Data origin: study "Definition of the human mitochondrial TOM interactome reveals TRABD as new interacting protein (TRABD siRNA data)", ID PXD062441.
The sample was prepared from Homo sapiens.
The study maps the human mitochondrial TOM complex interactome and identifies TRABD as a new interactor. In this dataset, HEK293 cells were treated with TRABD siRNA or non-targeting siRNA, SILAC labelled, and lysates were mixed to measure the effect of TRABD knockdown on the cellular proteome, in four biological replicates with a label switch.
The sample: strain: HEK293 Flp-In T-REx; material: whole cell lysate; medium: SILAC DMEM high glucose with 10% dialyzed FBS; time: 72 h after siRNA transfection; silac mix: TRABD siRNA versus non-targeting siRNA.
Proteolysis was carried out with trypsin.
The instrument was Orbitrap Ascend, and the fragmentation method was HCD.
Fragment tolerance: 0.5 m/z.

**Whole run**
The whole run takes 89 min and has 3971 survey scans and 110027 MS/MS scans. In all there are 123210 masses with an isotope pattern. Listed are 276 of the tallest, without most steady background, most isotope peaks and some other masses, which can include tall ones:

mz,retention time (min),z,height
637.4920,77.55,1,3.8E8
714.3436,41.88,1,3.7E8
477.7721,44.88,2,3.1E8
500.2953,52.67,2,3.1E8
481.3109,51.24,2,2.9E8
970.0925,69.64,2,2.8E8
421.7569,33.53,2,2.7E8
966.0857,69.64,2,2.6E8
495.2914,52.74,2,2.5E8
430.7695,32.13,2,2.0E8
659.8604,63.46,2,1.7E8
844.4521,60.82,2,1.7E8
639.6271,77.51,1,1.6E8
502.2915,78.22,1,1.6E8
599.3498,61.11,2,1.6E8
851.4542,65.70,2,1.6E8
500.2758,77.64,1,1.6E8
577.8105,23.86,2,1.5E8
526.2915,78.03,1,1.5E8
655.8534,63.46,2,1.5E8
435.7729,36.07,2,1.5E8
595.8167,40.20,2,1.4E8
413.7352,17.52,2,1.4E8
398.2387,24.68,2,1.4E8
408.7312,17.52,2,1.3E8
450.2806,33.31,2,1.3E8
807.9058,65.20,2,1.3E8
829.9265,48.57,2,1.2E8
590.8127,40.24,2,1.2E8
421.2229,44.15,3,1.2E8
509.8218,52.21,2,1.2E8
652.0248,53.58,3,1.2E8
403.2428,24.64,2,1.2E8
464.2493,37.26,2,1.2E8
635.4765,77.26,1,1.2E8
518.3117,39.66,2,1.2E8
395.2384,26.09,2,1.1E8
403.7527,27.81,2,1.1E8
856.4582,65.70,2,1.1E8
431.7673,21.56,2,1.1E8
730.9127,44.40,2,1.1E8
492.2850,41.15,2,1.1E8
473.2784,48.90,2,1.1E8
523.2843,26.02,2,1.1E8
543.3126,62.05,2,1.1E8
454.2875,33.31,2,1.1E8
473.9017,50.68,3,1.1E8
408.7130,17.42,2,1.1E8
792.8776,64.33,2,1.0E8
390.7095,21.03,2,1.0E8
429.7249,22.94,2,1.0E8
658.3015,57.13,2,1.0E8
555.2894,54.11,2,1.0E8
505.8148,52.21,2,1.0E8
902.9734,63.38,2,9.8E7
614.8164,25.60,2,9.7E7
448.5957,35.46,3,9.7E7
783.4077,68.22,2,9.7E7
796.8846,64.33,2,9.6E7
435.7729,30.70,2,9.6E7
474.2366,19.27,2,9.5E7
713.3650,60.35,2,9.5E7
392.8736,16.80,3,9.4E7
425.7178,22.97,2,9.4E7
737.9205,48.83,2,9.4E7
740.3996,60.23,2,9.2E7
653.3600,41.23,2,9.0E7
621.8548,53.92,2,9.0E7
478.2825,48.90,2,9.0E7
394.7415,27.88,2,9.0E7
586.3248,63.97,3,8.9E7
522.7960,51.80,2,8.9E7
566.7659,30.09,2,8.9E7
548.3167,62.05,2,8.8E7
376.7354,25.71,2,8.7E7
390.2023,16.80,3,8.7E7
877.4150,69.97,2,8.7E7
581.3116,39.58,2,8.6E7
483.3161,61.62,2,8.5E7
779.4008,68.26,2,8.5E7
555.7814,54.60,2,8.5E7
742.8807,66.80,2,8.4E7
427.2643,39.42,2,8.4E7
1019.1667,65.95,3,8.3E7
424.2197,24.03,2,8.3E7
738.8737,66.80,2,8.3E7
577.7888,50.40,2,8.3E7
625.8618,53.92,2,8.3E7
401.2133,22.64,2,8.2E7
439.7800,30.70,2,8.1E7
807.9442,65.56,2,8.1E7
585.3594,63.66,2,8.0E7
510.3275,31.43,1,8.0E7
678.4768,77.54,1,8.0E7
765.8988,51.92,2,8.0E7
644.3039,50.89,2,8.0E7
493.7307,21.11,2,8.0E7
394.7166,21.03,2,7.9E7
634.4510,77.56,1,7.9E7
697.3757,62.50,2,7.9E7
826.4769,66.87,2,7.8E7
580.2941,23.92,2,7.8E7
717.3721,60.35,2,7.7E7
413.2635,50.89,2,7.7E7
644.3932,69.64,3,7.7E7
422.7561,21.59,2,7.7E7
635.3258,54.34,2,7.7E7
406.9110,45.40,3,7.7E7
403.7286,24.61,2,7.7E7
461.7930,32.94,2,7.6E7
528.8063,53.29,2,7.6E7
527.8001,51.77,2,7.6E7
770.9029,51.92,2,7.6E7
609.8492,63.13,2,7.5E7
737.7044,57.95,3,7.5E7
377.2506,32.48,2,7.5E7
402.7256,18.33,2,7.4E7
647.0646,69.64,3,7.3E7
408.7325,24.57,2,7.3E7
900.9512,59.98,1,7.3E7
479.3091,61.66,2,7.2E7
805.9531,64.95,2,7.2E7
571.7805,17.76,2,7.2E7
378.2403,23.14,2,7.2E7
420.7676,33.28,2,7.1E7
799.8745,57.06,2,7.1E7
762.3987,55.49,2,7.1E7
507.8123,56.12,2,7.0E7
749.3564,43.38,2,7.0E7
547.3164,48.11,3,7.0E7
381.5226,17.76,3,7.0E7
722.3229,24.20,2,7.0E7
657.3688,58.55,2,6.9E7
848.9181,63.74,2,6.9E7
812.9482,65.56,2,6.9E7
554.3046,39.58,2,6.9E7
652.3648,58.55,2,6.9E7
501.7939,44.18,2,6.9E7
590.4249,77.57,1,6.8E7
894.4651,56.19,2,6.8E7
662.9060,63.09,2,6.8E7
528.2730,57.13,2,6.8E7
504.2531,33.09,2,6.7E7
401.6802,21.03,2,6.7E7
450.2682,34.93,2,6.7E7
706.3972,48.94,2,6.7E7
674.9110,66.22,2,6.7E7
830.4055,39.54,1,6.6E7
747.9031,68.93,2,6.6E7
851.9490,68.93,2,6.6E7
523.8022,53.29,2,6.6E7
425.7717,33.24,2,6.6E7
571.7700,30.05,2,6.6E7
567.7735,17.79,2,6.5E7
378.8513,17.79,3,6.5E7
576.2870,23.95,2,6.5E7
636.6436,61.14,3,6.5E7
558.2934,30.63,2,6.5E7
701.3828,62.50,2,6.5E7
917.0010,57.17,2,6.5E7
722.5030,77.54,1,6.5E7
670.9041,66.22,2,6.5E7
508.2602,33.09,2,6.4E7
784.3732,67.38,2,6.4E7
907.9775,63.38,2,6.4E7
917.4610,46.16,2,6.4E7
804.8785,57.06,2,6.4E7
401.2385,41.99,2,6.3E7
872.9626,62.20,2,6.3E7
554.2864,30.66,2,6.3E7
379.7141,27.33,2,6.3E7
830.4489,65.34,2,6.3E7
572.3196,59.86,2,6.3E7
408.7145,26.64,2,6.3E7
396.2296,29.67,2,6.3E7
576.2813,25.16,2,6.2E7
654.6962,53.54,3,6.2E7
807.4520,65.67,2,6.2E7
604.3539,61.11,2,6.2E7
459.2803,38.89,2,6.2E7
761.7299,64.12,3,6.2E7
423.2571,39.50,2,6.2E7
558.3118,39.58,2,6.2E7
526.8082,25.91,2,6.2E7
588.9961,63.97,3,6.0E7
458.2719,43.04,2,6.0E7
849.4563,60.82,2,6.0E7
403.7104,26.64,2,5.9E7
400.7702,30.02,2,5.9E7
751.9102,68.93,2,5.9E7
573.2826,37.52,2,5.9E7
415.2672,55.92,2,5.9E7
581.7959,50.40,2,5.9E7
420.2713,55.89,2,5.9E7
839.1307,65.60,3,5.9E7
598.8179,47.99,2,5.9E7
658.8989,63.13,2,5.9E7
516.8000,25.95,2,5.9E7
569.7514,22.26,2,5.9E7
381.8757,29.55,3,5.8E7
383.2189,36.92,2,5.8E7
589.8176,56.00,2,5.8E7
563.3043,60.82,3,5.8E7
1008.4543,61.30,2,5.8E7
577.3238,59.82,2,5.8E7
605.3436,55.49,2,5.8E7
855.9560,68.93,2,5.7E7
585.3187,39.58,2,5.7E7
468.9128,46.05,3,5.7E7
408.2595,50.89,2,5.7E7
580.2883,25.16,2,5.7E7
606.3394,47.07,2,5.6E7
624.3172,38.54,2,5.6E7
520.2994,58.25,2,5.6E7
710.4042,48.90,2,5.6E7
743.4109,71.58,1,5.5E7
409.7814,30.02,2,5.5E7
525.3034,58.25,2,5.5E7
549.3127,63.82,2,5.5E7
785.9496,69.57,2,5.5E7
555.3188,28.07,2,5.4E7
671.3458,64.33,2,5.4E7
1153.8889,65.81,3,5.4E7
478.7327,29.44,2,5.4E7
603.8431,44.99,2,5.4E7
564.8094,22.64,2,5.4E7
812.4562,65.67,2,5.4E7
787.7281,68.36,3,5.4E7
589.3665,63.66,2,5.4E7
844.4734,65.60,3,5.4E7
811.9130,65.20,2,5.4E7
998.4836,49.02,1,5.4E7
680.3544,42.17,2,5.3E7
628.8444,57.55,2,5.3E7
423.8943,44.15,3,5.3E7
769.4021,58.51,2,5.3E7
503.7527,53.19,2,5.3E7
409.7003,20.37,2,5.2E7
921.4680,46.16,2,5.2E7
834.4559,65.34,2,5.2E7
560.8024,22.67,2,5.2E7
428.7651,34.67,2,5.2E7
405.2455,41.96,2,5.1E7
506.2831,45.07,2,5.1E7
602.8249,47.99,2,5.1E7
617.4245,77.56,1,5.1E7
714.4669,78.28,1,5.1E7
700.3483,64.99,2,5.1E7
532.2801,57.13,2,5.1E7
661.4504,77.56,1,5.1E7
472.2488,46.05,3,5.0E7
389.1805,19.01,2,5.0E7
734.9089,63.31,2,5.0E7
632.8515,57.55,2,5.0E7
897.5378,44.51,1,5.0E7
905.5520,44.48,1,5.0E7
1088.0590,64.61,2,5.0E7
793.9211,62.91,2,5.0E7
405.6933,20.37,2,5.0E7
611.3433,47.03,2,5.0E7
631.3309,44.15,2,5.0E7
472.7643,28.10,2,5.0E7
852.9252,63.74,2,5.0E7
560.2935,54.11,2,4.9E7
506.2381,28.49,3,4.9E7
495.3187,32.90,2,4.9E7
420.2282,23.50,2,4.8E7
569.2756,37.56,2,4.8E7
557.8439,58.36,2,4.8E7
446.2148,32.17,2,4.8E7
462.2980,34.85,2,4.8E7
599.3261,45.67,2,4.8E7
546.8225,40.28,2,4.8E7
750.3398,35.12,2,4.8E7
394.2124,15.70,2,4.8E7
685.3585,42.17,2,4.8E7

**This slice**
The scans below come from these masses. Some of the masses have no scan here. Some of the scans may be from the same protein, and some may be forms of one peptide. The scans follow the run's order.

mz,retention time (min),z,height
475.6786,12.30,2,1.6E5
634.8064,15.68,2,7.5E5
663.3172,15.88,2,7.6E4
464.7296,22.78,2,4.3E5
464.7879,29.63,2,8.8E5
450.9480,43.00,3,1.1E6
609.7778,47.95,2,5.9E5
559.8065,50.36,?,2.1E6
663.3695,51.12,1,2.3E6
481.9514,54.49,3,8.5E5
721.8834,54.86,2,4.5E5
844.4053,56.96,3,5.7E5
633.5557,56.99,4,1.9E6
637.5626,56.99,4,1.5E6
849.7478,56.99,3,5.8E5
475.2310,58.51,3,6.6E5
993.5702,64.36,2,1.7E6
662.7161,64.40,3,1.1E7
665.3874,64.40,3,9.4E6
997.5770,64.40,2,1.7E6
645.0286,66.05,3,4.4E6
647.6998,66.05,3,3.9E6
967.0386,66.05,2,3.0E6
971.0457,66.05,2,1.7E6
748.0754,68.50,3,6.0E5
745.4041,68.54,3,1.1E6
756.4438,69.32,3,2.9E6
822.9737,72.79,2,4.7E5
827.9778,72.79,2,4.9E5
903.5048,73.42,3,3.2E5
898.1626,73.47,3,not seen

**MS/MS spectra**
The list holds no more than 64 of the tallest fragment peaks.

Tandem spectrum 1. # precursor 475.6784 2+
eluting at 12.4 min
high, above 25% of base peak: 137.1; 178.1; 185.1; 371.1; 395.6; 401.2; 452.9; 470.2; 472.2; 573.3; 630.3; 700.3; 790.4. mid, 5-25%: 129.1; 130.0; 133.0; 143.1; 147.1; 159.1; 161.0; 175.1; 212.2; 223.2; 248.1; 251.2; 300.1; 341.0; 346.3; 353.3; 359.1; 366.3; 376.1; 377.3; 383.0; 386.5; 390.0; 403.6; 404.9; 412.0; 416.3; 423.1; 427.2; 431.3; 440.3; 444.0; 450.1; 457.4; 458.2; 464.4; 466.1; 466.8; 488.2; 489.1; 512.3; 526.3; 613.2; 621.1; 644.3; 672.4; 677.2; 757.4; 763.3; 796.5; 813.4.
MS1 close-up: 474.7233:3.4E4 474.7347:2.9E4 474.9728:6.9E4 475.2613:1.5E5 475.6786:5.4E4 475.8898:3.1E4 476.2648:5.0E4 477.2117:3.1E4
Leading candidate: C[Carbamidomethyl]C[Carbamidomethyl]C[Carbamidomethyl]VADR[Label:13C(6)15N(4)]
Assignment confidence: 99%
Interpreted peaks: 133.0 a1, 185.1 y1, 300.1 y2, 371.1 y3, 395.6 y6^2, 466.8 precursor-18^2, 470.2 y4, 630.3 y5, 790.4 y6

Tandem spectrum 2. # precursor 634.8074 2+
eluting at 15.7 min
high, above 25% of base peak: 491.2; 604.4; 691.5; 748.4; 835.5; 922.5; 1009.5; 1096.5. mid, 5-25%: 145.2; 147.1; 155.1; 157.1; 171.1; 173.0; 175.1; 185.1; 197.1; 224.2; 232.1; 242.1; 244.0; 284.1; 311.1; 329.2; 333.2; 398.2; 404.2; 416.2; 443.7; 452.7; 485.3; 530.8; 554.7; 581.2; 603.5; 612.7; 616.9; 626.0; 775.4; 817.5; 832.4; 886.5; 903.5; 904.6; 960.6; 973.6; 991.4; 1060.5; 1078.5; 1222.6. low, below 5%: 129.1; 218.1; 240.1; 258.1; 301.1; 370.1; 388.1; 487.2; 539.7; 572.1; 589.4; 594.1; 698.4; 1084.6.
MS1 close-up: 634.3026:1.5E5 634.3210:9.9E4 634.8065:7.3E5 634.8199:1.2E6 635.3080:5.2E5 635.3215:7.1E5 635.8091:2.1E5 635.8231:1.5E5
Leading candidate: ATSSSSGSLSATGR
Assignment confidence: 99%
Interpreted peaks: 145.2 a2, 155.1 b2-18, 157.1 y1-18, 173.0 b2, 175.1 y1, 242.1 b3-18, 329.2 b4-18, 333.2 y3, 404.2 y4, 416.2 b5-18, 491.2 y5, 604.4 y6, 626.0 precursor-18^2, 691.5 y7, 748.4 y8, 817.5 y9-18, 835.5 y9, 904.6 y10-18, 922.5 y10, 991.4 y11-18, 1009.5 y11, 1078.5 y12-18, 1096.5 y12

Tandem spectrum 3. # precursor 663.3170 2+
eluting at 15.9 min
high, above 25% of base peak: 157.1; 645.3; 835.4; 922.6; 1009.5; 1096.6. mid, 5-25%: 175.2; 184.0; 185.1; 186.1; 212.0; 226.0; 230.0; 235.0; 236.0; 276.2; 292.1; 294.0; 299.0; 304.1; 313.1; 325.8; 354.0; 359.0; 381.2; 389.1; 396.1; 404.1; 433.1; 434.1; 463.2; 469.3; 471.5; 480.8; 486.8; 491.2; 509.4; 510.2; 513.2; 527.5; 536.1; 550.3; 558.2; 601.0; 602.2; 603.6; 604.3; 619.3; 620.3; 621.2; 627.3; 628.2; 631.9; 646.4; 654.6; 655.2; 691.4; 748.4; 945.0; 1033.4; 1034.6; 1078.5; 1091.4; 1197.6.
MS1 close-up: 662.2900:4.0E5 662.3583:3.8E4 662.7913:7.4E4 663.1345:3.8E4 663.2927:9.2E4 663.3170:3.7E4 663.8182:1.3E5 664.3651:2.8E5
Against scan 2, the neutral mass is about 57.02 Da heavier. Shared peaks include scan 2's y1, y6, y7, y8, y9, y10, y11 and y12. Moved by the same mass: that scan's b2 to 230.0.
Leading candidate: [Carbamidomethyl]-ATSSSSGSLSATGR
Assignment confidence: 65%
Other candidates: none of these, 35%
Interpreted peaks: 157.1 y1-18, 175.2 y1, 230.0 b2, 404.1 b4 or y4, 463.2 a5, 491.2 b5 or y5, 550.3 a6, 604.3 y6, 654.6 precursor-18^2, 691.4 y7, 748.4 y8, 835.4 y9, 922.6 y10, 1009.5 y11, 1078.5 y12-18, 1096.6 y12, 1197.6 y13

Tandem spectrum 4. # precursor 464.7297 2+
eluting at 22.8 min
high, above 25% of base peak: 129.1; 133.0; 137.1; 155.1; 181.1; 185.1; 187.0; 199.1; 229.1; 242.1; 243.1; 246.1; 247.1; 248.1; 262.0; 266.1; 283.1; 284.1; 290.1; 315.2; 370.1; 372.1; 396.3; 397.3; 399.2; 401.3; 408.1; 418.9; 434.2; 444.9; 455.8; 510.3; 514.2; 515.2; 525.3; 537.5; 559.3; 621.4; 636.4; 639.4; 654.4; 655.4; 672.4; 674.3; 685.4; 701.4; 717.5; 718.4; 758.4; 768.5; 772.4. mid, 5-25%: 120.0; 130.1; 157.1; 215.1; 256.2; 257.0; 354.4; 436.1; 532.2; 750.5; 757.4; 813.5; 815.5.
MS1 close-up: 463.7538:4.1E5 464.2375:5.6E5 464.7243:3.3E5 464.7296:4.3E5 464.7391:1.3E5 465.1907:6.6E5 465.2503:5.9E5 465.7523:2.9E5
Leading candidate: C[Carbamidomethyl]EEILHK
Assignment confidence: 45%
Other candidates: C[Carbamidomethyl]EELLEK[Label:13C(6)15N(2)], 40%; none of these, 15%
Interpreted peaks under the best match: 129.1 y1-18, 133.0 a1, 262.0 a2, 266.1 y2-18, 284.1 y2, 290.1 b2, 397.3 y3, 401.3 b3-18, 418.9 b3, 455.8 precursor-18^2, 510.3 y4, 514.2 b4-18, 532.2 b4, 639.4 y5, 750.5 y6-18, 768.5 y6

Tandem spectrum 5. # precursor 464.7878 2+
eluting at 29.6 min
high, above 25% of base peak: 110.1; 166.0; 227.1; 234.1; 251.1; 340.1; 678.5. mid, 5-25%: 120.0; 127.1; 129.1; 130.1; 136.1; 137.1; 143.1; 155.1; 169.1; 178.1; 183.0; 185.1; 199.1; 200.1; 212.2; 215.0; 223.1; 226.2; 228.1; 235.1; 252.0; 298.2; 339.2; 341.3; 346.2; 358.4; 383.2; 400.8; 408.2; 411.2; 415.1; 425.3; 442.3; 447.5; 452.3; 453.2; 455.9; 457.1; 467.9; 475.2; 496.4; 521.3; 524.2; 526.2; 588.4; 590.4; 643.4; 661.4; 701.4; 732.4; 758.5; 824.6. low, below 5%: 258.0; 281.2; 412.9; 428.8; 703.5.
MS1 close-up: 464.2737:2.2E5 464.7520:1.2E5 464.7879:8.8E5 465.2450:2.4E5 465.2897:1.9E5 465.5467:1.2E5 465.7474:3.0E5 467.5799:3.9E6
Leading candidate: IHPELLAK[Label:13C(6)15N(2)]
Assignment confidence: 99%
Interpreted peaks: 110.1 immonium H, 137.1 y1-18, 155.1 y1, 223.1 a2, 226.2 y2, 227.1 y4^2, 251.1 b2, 339.2 y3, 340.1 y6^2, 408.2 y7^2, 452.3 y4, 455.9 precursor-18^2, 590.4 b5, 661.4 y6-17, 678.5 y6, 703.5 b6

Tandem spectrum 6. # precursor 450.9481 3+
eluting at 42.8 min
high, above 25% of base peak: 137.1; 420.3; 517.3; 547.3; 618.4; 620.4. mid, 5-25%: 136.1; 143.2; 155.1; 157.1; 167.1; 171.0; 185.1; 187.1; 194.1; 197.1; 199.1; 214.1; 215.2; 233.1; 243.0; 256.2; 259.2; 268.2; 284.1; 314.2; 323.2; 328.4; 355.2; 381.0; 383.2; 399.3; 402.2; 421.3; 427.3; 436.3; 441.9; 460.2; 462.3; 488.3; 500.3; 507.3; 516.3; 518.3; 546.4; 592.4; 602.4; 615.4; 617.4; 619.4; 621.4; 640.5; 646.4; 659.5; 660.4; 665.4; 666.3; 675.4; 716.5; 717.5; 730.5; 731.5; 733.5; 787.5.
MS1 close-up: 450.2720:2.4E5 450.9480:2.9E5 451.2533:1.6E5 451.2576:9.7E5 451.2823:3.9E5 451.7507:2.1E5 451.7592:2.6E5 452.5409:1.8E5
Leading candidate: GK[Label:13C(6)15N(2)]LEAIITPPPAK[Label:13C(6)15N(2)]
Assignment confidence: 99%
Interpreted peaks: 137.1 y1-18, 155.1 y1, 194.1 b2, 323.2 y3, 402.2 y4-18, 420.3 y4, 421.3 y4 iso1, 436.3 b4, 500.3 y5-17, 507.3 b5, 517.3 y5, 518.3 y5 iso1, 602.4 b6-18, 618.4 y6, 619.4 y6 iso1, 620.4 b6, 621.4 b6 iso1, 731.5 y7, 733.5 b7

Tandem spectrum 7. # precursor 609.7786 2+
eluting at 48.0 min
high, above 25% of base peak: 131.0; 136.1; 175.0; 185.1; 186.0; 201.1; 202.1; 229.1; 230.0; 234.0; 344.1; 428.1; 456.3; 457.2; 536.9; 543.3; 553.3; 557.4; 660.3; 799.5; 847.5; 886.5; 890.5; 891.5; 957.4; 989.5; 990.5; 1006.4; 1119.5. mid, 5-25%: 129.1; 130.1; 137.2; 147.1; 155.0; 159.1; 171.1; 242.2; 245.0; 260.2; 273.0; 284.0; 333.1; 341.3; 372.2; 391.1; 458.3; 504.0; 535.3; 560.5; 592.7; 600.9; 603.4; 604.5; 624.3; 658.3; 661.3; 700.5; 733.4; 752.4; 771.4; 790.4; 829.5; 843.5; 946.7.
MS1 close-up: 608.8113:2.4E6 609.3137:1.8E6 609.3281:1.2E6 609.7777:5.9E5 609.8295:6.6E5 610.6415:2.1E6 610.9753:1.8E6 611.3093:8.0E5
Leading candidate: NFADIDDSWK[Label:13C(6)15N(2)]
Assignment confidence: 99%
Interpreted peaks: 155.0 y1, 159.1 immonium W, 234.0 a2, 245.0 b2-17, 333.1 b3, 341.3 y2, 428.1 y3, 543.3 y4, 600.9 precursor-18^2, 658.3 y5, 771.4 y6, 886.5 y7, 957.4 y8

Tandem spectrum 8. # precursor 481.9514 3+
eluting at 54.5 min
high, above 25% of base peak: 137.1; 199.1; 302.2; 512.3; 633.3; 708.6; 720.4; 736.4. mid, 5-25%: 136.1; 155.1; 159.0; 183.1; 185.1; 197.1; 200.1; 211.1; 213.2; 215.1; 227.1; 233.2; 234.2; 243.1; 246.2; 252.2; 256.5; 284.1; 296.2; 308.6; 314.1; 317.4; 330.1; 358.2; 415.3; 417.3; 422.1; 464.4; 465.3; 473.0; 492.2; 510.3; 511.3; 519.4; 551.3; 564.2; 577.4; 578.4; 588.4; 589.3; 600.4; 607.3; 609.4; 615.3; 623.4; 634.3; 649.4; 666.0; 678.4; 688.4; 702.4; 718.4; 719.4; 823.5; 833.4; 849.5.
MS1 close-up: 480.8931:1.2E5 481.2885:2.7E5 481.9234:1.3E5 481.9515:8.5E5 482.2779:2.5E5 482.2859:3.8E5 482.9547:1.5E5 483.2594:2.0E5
Leading candidate: LLEEK[Label:13C(6)15N(2)]DPVPLFK[Label:13C(6)15N(2)]
Assignment confidence: 99%
Interpreted peaks: 137.1 y1-18, 155.1 y1, 199.1 a2, 227.1 b2, 284.1 y2-18, 302.2 y2, 415.3 y3, 417.3 b7^2, 512.3 y4, 609.4 y10^2, 666.0 y11^2, 736.4 b6, 823.5 y7, 833.4 b7

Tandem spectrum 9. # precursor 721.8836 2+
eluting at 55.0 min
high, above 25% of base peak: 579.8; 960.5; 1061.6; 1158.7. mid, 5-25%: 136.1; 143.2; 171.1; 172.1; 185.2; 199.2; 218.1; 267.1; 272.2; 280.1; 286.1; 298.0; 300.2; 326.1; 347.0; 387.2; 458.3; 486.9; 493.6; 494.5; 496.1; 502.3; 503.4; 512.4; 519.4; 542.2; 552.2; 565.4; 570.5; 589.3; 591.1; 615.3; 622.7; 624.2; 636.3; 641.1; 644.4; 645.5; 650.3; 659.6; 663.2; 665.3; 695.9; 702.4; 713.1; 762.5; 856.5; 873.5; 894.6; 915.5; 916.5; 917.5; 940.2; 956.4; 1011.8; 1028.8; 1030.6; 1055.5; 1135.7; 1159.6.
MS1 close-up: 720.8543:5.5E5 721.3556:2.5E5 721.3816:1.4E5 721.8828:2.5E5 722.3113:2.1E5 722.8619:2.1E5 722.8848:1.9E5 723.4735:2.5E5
Leading candidate: GNLPTSGNISGFIR[Label:13C(6)15N(4)]
Assignment confidence: 99%
Interpreted peaks: 172.1 b2, 185.2 y1, 267.1 b3-18, 502.3 y4, 542.2 a6, 552.2 b6-18, 570.5 b6, 579.8 y11^2, 589.3 y5, 702.4 y6, 713.1 precursor-18^2, 856.5 y8-17, 873.5 y8, 960.5 y9, 1061.6 y10, 1158.7 y11, 1159.6 y11 iso1

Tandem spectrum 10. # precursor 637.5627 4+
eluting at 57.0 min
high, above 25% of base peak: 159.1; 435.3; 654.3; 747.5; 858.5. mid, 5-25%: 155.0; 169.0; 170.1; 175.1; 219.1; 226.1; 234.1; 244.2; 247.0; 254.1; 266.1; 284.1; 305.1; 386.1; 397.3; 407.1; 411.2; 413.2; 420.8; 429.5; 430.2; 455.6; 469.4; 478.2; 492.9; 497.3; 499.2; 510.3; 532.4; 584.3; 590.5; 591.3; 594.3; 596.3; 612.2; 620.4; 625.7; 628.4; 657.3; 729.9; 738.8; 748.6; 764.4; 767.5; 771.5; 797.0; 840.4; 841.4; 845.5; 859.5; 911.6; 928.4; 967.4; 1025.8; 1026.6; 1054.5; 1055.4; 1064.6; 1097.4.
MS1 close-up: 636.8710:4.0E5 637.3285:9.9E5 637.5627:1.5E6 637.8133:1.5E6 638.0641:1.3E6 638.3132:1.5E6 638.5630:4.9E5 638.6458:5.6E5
Leading candidate: FVIHC[Carbamidomethyl]NSPVWGADK[Label:13C(6)15N(2)]C[Carbamidomethyl]EELLEK[Label:13C(6)15N(2)]
Assignment confidence: 99%
Interpreted peaks: 155.0 y1, 159.1 immonium W, 219.1 a2, 247.0 b2, 266.1 y2-18, 284.1 y2, 386.1 b6^2, 397.3 y3, 478.2 b8^2, 497.3 b4, 510.3 y4, 590.5 y9^2, 654.3 y11^2, 657.3 b5, 747.5 y12^2, 771.5 b6, 797.0 y13^2, 840.4 b7-18, 845.5 y14^2, 858.5 b7, 859.5 b7 iso1, 928.4 y7, 1054.5 b9, 1055.4 b9 iso1, 1064.6 y8

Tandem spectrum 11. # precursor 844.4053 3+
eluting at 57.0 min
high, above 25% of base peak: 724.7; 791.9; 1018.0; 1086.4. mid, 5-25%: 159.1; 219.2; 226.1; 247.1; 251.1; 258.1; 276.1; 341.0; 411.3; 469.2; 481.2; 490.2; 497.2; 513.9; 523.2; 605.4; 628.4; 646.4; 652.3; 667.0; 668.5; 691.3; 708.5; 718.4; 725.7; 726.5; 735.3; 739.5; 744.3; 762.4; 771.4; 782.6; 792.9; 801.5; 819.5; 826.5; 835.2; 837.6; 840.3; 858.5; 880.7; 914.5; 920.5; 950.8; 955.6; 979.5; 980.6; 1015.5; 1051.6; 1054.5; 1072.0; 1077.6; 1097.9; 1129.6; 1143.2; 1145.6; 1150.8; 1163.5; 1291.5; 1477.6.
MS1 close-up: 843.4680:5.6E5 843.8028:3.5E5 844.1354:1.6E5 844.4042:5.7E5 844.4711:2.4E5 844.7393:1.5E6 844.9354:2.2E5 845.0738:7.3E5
Compared with scan 10, this peptide measures about 16.03 Da lighter. Recurring here: scan 10's b2, b4, b6, b7 and b9. Moved by the same mass, divided by the ion's charge: that scan's y11^2 to 646.4, y12^2 to 739.5, y14^2 to 837.6.
Leading candidate: FVIHC[Carbamidomethyl]NSPVWGADKC[Carbamidomethyl]EELLEK
Assignment confidence: 99%
Interpreted peaks: 159.1 immonium W, 219.2 a2, 247.1 b2, 258.1 y2-18, 276.1 y2, 469.2 a4 or b8-18^2, 497.2 b4, 646.4 y11^2, 724.7 y18^3, 739.5 y12^2, 762.4 y19^3, 771.4 b6, 837.6 y14^2, 840.3 b7-18, 858.5 b7, 920.5 y7, 950.8 b16^2, 1015.5 b17^2, 1018.0 y17^2, 1054.5 b9, 1072.0 b18^2, 1077.6 y18-18^2, 1086.4 y18^2, 1143.2 y19^2, 1145.6 y9-18, 1163.5 y9, 1291.5 y11, 1477.6 y12

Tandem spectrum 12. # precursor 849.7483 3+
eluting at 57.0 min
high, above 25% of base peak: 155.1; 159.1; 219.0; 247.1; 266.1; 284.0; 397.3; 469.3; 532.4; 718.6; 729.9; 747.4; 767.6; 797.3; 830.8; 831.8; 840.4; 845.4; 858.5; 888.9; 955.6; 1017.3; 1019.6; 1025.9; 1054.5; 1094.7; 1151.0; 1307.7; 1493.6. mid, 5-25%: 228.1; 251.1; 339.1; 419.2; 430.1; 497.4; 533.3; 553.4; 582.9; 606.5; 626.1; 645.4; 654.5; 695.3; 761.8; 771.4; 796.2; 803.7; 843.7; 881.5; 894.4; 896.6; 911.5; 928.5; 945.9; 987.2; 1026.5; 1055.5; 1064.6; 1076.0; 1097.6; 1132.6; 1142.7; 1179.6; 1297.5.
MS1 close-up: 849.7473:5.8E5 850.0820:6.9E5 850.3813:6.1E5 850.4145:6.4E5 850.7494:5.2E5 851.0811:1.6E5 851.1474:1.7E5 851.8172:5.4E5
The same neutral mass as scan 10, in a different charge state and at about the same time. Recurring here: that scan's y1, y3, y7, y8, y11^2, y12^2, y13^2 and y14^2.
Leading candidate: FVIHC[Carbamidomethyl]NSPVWGADK[Label:13C(6)15N(2)]C[Carbamidomethyl]EELLEK[Label:13C(6)15N(2)]
Assignment confidence: 99%
Interpreted peaks: 155.1 y1, 159.1 immonium W, 247.1 b2, 266.1 y2-18, 397.3 y3, 469.3 a4 or b8-18^2, 497.4 b4, 626.1 y10^2, 645.4 y11-18^2, 654.5 y11^2, 747.4 y12^2, 771.4 b6, 797.3 y13^2, 840.4 b7-18, 845.4 y14^2, 858.5 b7, 881.5 b15-18^2, 888.9 y15^2, 928.5 y7, 945.9 y16^2 or b16-18^2, 1019.6 b17^2, 1025.9 y17^2, 1054.5 b9, 1055.5 b9 iso1, 1064.6 y8, 1076.0 b18^2, 1094.7 y18^2, 1132.6 b19^2, 1151.0 y19^2, 1179.6 y9, 1297.5 b11, 1307.7 y11, 1493.6 y12

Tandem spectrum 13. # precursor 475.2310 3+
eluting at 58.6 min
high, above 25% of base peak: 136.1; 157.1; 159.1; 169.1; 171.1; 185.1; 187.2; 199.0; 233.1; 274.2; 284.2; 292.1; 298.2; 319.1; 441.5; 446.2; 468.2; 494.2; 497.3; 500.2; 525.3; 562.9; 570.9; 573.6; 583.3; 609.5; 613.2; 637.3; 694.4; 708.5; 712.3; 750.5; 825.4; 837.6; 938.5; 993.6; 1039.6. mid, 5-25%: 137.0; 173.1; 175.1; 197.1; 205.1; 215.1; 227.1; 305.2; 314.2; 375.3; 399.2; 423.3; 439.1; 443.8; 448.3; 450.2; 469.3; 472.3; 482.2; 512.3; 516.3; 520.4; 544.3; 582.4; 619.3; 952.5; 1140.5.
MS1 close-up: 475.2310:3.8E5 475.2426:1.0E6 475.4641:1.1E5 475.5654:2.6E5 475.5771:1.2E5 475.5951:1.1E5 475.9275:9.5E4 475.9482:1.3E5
Leading candidate: TPTMGWLHWER[Label:13C(6)15N(4)]
Assignment confidence: 99%
Interpreted peaks: 159.1 immonium W, 171.1 a2, 185.1 y1, 199.0 b2, 314.2 y2, 319.1 y4^2, 497.3 y7^2, 500.2 y3, 562.9 y8^2, 613.2 y9^2, 619.3 y4-18, 637.3 y4, 750.5 y5, 993.6 y7

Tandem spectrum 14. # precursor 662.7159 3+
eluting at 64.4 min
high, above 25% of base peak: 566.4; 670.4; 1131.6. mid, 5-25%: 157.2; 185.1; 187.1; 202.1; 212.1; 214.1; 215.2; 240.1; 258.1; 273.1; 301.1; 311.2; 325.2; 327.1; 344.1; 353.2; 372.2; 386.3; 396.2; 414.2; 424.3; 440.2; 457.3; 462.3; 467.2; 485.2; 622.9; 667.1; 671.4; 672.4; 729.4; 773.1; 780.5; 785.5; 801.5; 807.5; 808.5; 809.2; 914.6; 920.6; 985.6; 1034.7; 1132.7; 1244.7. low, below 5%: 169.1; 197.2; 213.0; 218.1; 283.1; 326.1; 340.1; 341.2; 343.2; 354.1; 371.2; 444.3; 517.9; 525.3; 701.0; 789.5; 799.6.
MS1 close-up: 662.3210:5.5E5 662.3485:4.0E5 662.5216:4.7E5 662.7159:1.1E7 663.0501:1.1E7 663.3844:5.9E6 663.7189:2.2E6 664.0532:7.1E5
Leading candidate: GVTIASGGVLPNIHPELLAK
Assignment confidence: 99%
Interpreted peaks: 157.2 b2, 218.1 y2, 240.1 b3-18, 258.1 b3, 343.2 a4, 353.2 b4-18, 354.1 b4-18 iso1, 371.2 b4, 414.2 a5, 424.3 b5-18, 444.3 y4, 517.9 y9^2, 566.4 y10^2, 622.9 y11^2, 670.4 y6, 671.4 y6 iso1, 672.4 y12^2, 701.0 y13^2, 729.4 y14^2, 773.1 y15^2, 789.5 y7-18, 807.5 y7, 1034.7 y9, 1131.6 y10, 1132.7 y10 iso1, 1244.7 y11

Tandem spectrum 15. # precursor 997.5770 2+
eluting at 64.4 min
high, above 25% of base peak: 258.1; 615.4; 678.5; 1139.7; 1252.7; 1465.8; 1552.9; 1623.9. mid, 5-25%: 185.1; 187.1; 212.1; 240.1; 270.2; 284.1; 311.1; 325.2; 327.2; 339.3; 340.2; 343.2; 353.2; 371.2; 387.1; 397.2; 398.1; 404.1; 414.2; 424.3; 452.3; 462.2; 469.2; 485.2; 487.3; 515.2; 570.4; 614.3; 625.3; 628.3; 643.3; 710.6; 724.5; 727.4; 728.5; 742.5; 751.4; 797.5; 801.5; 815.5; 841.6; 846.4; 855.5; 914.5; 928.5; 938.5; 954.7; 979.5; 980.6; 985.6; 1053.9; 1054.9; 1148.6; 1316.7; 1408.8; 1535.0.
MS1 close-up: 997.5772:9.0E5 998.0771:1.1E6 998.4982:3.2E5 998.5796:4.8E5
Compared with scan 14, this peptide measures about 8.01 Da heavier. The peaks in common include that scan's b3 and b4. Moved by the same mass, divided by the ion's charge: scan 14's y4 to 452.3, y6 to 678.5, y7 to 815.5, y10 to 1139.7, y10^2 to 570.4.
Leading candidate: GVTIASGGVLPNIHPELLAK[Label:13C(6)15N(2)]
Assignment confidence: 99%
Interpreted peaks: 240.1 b3-18, 258.1 b3, 339.3 y3, 343.2 a4, 353.2 b4-18, 371.2 b4, 414.2 a5, 424.3 b5-18, 452.3 y4, 570.4 y10^2, 615.4 a8, 625.3 b8-18, 643.3 b8, 678.5 y6, 724.5 b9-18 or y14-18^2, 742.5 b9, 797.5 y7-18, 815.5 y7, 855.5 b10, 928.5 y8, 1139.7 y10, 1252.7 y11, 1316.7 b14, 1408.8 y13, 1465.8 y14, 1535.0 y15-18, 1552.9 y15, 1623.9 y16

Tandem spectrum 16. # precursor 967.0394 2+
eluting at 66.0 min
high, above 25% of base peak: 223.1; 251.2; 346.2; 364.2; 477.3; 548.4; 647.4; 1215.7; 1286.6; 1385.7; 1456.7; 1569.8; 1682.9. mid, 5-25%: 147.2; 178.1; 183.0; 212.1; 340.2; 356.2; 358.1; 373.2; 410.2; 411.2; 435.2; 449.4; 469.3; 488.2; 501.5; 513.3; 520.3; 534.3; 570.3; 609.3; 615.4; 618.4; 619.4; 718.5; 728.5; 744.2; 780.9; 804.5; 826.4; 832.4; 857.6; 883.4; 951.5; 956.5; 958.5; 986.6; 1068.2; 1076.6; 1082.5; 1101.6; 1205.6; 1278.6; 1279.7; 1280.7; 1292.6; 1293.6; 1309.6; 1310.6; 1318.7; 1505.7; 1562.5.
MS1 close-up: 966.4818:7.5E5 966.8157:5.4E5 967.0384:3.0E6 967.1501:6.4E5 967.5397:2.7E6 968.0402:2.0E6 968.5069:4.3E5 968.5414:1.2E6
Leading candidate: HILLAVANDEELNQLLK
Assignment confidence: 99%
Interpreted peaks: 147.2 y1, 223.1 a2, 251.2 b2, 346.2 b3-18, 364.2 b3, 373.2 y3, 449.4 a4, 477.3 b4, 520.3 a5, 548.4 b5, 615.4 y5, 619.4 a6, 647.4 b6, 718.5 b7, 728.5 y6, 780.9 b14^2, 804.5 a8, 832.4 b8, 857.6 y7, 986.6 y8, 1076.6 b10, 1101.6 y9, 1205.6 b11, 1215.7 y10, 1286.6 y11, 1318.7 b12, 1385.7 y12, 1456.7 y13, 1569.8 y14, 1682.9 y15

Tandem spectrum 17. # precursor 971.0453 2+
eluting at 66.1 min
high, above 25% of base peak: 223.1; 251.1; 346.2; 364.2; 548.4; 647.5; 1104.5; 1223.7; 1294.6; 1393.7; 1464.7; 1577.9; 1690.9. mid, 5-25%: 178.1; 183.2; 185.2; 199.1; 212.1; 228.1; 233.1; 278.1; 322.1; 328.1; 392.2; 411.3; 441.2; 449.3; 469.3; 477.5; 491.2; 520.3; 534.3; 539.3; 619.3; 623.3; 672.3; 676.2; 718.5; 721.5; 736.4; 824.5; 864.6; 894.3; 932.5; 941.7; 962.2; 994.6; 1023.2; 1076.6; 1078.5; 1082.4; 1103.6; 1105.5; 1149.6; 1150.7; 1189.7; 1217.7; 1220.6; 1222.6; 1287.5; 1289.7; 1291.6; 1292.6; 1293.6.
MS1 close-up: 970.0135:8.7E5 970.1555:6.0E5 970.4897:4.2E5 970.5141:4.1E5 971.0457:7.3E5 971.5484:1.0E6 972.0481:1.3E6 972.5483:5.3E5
Against scan 16, this peptide measures about 8.01 Da heavier. The peaks in common include that scan's b2, b3, b5, b6, b7 and b10. Shifted by that mass: scan 16's y5 to 623.3, y6 to 736.4, y8 to 994.6, y10 to 1223.7, y11 to 1294.6.
Leading candidate: HILLAVANDEELNQLLK[Label:13C(6)15N(2)]
Assignment confidence: 99%
Interpreted peaks: 223.1 a2, 233.1 b2-18, 251.1 b2, 346.2 b3-18, 364.2 b3, 449.3 a4, 491.2 y4-18, 520.3 a5, 548.4 b5, 623.3 y5, 647.5 b6, 718.5 b7, 736.4 y6, 962.2 precursor-18^2, 994.6 y8, 1076.6 b10, 1223.7 y10, 1294.6 y11, 1393.7 y12, 1464.7 y13, 1577.9 y14, 1690.9 y15

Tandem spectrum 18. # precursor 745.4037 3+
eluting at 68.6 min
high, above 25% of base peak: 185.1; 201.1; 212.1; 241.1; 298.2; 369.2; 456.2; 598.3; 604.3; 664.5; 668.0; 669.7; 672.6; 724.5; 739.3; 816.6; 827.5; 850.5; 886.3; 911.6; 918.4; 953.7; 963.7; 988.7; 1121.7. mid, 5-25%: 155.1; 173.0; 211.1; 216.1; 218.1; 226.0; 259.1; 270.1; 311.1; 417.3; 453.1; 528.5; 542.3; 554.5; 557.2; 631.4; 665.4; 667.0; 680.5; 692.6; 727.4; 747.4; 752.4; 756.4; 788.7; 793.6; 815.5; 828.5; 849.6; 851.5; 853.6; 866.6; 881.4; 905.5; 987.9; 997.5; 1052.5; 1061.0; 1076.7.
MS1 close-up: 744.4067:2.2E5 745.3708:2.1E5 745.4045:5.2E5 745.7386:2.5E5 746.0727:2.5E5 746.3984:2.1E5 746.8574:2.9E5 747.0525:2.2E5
Leading candidate: ISQAEEEDQQLLGHLLLVAK
Assignment confidence: 99%
Interpreted peaks: 173.0 a2, 201.1 b2, 218.1 y2, 311.1 b3-18, 667.0 y12^2, 724.5 y13^2, 793.6 y7, 850.5 y8, 851.5 y8 iso1, 853.6 y15^2, 918.4 y16^2, 953.7 y17^2, 963.7 y9, 1061.0 y19^2, 1076.7 y10

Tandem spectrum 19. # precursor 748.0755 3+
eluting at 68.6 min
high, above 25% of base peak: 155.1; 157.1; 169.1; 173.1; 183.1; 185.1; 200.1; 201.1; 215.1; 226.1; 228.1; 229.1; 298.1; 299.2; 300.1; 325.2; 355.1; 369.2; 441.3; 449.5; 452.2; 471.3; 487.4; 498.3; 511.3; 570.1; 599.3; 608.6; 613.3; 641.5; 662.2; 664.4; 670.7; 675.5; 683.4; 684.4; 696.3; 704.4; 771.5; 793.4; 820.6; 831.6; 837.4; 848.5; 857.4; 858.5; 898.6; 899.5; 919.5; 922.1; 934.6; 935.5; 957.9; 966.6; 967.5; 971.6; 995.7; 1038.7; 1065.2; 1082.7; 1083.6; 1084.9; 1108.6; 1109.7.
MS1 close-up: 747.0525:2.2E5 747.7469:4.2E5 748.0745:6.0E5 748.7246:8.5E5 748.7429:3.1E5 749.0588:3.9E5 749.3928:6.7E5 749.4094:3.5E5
Against scan 18, this peptide measures about 8.02 Da heavier. Recurring here: scan 18's b2. Moved by the same mass, divided by the ion's charge: that scan's y2 to 226.1, y8 to 858.5, y9 to 971.6, y10 to 1084.9, y15^2 to 857.4.
Leading candidate: ISQAEEEDQQLLGHLLLVAK[Label:13C(6)15N(2)]
Assignment confidence: 99%
Interpreted peaks: 155.1 y1, 173.1 a2, 201.1 b2, 226.1 y2, 325.2 y3, 664.4 y6, 793.4 y14^2, 857.4 y15^2, 858.5 y8, 922.1 y16^2, 957.9 y17^2, 971.6 y9, 1065.2 y19^2, 1084.9 y10

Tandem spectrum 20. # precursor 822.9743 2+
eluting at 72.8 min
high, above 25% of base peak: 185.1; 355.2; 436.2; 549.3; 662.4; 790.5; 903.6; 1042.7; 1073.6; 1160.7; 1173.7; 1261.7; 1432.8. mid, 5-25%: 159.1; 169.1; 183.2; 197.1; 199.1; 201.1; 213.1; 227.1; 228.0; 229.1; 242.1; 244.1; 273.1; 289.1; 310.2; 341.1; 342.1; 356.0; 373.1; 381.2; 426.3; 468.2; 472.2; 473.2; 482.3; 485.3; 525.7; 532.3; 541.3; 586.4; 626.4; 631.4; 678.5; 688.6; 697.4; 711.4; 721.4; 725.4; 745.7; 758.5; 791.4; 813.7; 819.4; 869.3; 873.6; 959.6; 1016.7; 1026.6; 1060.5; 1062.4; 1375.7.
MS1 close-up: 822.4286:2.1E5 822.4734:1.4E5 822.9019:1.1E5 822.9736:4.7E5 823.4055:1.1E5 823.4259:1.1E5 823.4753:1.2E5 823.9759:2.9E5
Leading candidate: VLGNTSGLLQLLFNR
Assignment confidence: 99%
Interpreted peaks: 185.1 a2, 213.1 b2, 242.1 a3, 289.1 y2, 436.2 y3, 468.2 b5-17, 485.3 b5, 532.3 y4-17, 549.3 y4, 631.4 y11^2, 662.4 y5, 688.6 y12^2, 725.4 b8-17, 790.5 y6, 791.4 y6 iso1, 903.6 y7, 1016.7 y8, 1073.6 y9, 1160.7 y10, 1261.7 y11, 1375.7 y12, 1432.8 y13

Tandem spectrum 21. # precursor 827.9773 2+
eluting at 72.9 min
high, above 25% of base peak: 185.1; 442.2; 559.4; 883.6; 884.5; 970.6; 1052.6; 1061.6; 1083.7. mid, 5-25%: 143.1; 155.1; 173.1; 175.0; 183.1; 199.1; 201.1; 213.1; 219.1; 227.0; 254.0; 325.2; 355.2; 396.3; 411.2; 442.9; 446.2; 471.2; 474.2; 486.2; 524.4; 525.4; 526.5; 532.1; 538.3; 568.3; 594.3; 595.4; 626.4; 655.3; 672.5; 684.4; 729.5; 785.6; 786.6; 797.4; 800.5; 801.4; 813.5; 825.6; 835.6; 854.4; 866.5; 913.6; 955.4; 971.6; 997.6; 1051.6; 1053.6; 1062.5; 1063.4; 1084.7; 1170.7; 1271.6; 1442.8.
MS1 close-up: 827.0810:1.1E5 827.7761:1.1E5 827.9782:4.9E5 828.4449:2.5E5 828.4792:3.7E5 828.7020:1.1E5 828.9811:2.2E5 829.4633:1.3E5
Against scan 20, this peptide measures about 10.01 Da heavier. The peaks in common include that scan's b2. Shifted by that mass: scan 20's y3 to 446.2, y4 to 559.4, y5 to 672.5, y6 to 800.5, y7 to 913.6.
Leading candidate: VLGNTSGLLQLLFNR[Label:13C(6)15N(4)]
Assignment confidence: 99%
Interpreted peaks: 185.1 y1, 213.1 b2, 446.2 y3, 559.4 y4, 655.3 y5-17, 672.5 y5, 800.5 y6, 801.4 y6 iso1, 913.6 y7, 1083.7 y9, 1084.7 y9 iso1, 1170.7 y10, 1271.6 y11, 1442.8 y13

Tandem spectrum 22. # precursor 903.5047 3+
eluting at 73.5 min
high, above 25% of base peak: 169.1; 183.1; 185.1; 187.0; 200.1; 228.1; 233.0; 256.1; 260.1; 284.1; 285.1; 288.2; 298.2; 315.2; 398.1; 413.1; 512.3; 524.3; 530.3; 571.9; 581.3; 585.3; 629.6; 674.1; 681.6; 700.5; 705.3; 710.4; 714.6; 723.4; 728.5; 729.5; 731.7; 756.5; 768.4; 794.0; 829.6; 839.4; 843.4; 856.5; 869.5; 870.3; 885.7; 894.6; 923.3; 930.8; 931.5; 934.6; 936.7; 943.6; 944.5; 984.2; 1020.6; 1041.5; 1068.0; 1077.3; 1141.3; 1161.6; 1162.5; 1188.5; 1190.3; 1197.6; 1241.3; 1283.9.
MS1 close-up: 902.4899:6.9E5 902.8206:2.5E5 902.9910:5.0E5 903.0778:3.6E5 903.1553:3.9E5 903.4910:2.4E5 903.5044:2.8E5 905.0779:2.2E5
Leading candidate: ISEPEADVESVLGVSNLLQVLQK[Label:13C(6)15N(2)]PK[Label:13C(6)15N(2)]
Assignment confidence: 90%
Interpreted peaks: 629.6 y5, 728.5 y6, 729.5 y6 iso1, 794.0 y22^3, 856.5 y7, 870.3 y16^2, 934.6 y17^2, 984.2 y18^2, 1041.5 y19^2, 1068.0 y20-18^2, 1077.3 y20^2, 1161.6 b22^2, 1190.3 y22^2, 1283.9 y11

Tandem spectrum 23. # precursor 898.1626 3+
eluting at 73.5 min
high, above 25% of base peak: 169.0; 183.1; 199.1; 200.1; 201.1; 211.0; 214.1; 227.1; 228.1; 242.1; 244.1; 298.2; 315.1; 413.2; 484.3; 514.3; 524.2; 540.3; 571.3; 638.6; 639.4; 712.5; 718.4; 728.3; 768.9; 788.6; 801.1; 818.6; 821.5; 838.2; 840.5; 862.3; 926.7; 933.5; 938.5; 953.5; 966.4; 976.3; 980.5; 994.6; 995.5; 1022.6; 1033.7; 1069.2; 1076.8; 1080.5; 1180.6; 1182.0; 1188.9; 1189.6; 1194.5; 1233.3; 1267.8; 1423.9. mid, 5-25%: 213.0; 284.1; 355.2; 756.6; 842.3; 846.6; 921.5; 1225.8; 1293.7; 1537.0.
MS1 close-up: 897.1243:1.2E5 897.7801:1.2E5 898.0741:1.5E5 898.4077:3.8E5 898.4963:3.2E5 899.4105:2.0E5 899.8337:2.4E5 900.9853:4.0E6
Against scan 22, this peptide measures about 16.03 Da lighter. Moved by the same mass, divided by the ion's charge: scan 22's y6 to 712.5, y7 to 840.5, y11 to 1267.8, y16^2 to 862.3, y17^2 to 926.7.
Leading candidate: ISEPEADVESVLGVSNLLQVLQKPK
Assignment confidence: 99%
Interpreted peaks: 244.1 y2, 355.2 y3-17, 712.5 y6, 768.9 y14^2, 788.6 y22^3, 818.6 y15^2, 840.5 y7, 862.3 y16^2, 926.7 y17^2, 953.5 y8, 976.3 y18^2, 1033.7 y19^2, 1069.2 y20^2, 1180.6 y10, 1182.0 y22^2, 1267.8 y11, 1423.9 y13, 1537.0 y14

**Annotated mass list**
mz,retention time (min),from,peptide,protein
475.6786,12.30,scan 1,C[Carbamidomethyl]C[Carbamidomethyl]C[Carbamidomethyl]VADR[Label:13C(6)15N(4)],SDHA
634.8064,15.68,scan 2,ATSSSSGSLSATGR,LMNB2
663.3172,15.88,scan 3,[Carbamidomethyl]-ATSSSSGSLSATGR (uncertain),"LMNB2, if the peptide is right"
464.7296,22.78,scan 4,C[Carbamidomethyl]EEILHK (only a guess),-
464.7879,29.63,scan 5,IHPELLAK[Label:13C(6)15N(2)],MACROH2A1 (or a close relative)
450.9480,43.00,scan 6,GK[Label:13C(6)15N(2)]LEAIITPPPAK[Label:13C(6)15N(2)],MACROH2A1
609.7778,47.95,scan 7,NFADIDDSWK[Label:13C(6)15N(2)],GLA
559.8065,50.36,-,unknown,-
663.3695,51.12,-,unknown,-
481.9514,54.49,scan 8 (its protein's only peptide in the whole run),LLEEK[Label:13C(6)15N(2)]DPVPLFK[Label:13C(6)15N(2)],MRPL28 (rests on one peptide)
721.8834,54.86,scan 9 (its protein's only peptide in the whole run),GNLPTSGNISGFIR[Label:13C(6)15N(4)],BIRC6 (rests on one peptide)
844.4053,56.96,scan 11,FVIHC[Carbamidomethyl]NSPVWGADKC[Carbamidomethyl]EELLEK,MACROH2A1
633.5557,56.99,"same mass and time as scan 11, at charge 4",FVIHC[Carbamidomethyl]NSPVWGADKC[Carbamidomethyl]EELLEK,MACROH2A1
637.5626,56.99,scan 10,FVIHC[Carbamidomethyl]NSPVWGADK[Label:13C(6)15N(2)]C[Carbamidomethyl]EELLEK[Label:13C(6)15N(2)],MACROH2A1
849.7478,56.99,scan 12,FVIHC[Carbamidomethyl]NSPVWGADK[Label:13C(6)15N(2)]C[Carbamidomethyl]EELLEK[Label:13C(6)15N(2)],MACROH2A1
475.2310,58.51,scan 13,TPTMGWLHWER[Label:13C(6)15N(4)],GLA
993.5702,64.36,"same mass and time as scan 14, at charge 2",GVTIASGGVLPNIHPELLAK,MACROH2A1
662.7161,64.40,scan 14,GVTIASGGVLPNIHPELLAK,MACROH2A1
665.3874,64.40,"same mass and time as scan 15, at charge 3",GVTIASGGVLPNIHPELLAK[Label:13C(6)15N(2)],MACROH2A1
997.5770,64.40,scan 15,GVTIASGGVLPNIHPELLAK[Label:13C(6)15N(2)],MACROH2A1
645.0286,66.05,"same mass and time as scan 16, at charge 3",HILLAVANDEELNQLLK,MACROH2A1 (or a close relative)
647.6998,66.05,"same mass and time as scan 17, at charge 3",HILLAVANDEELNQLLK[Label:13C(6)15N(2)],MACROH2A1 (or a close relative)
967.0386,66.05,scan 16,HILLAVANDEELNQLLK,MACROH2A1 (or a close relative)
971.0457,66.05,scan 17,HILLAVANDEELNQLLK[Label:13C(6)15N(2)],MACROH2A1 (or a close relative)
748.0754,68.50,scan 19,ISQAEEEDQQLLGHLLLVAK[Label:13C(6)15N(2)],HINT2
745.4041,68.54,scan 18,ISQAEEEDQQLLGHLLLVAK,HINT2
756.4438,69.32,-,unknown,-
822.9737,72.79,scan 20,VLGNTSGLLQLLFNR,LTN1
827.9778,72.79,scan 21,VLGNTSGLLQLLFNR[Label:13C(6)15N(4)],LTN1
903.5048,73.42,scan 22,ISEPEADVESVLGVSNLLQVLQK[Label:13C(6)15N(2)]PK[Label:13C(6)15N(2)],LTN1
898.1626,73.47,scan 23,ISEPEADVESVLGVSNLLQVLQKPK,LTN1

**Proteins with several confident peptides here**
- Scans 5, 6, 10, 11, 12, 14, 15, 16 and 17: 5 peptides of Core histone macro-H2A.1 (MACROH2A1, O75367). These scans cover residues 80-116, 122-134 and 269-289 of its 369 residues. 2 of the peptides could also come from a close relative.
- Scans 7 and 13: 2 peptides of Alpha-galactosidase A (GLA, P06280). These scans cover residues 39-49 and 228-237 of its 429 residues.
- Scans 20, 21, 22 and 23: 2 peptides of E3 ubiquitin-protein ligase listerin (LTN1, O94822). These scans cover residues 502-526 and 1066-1080 of its 1766 residues.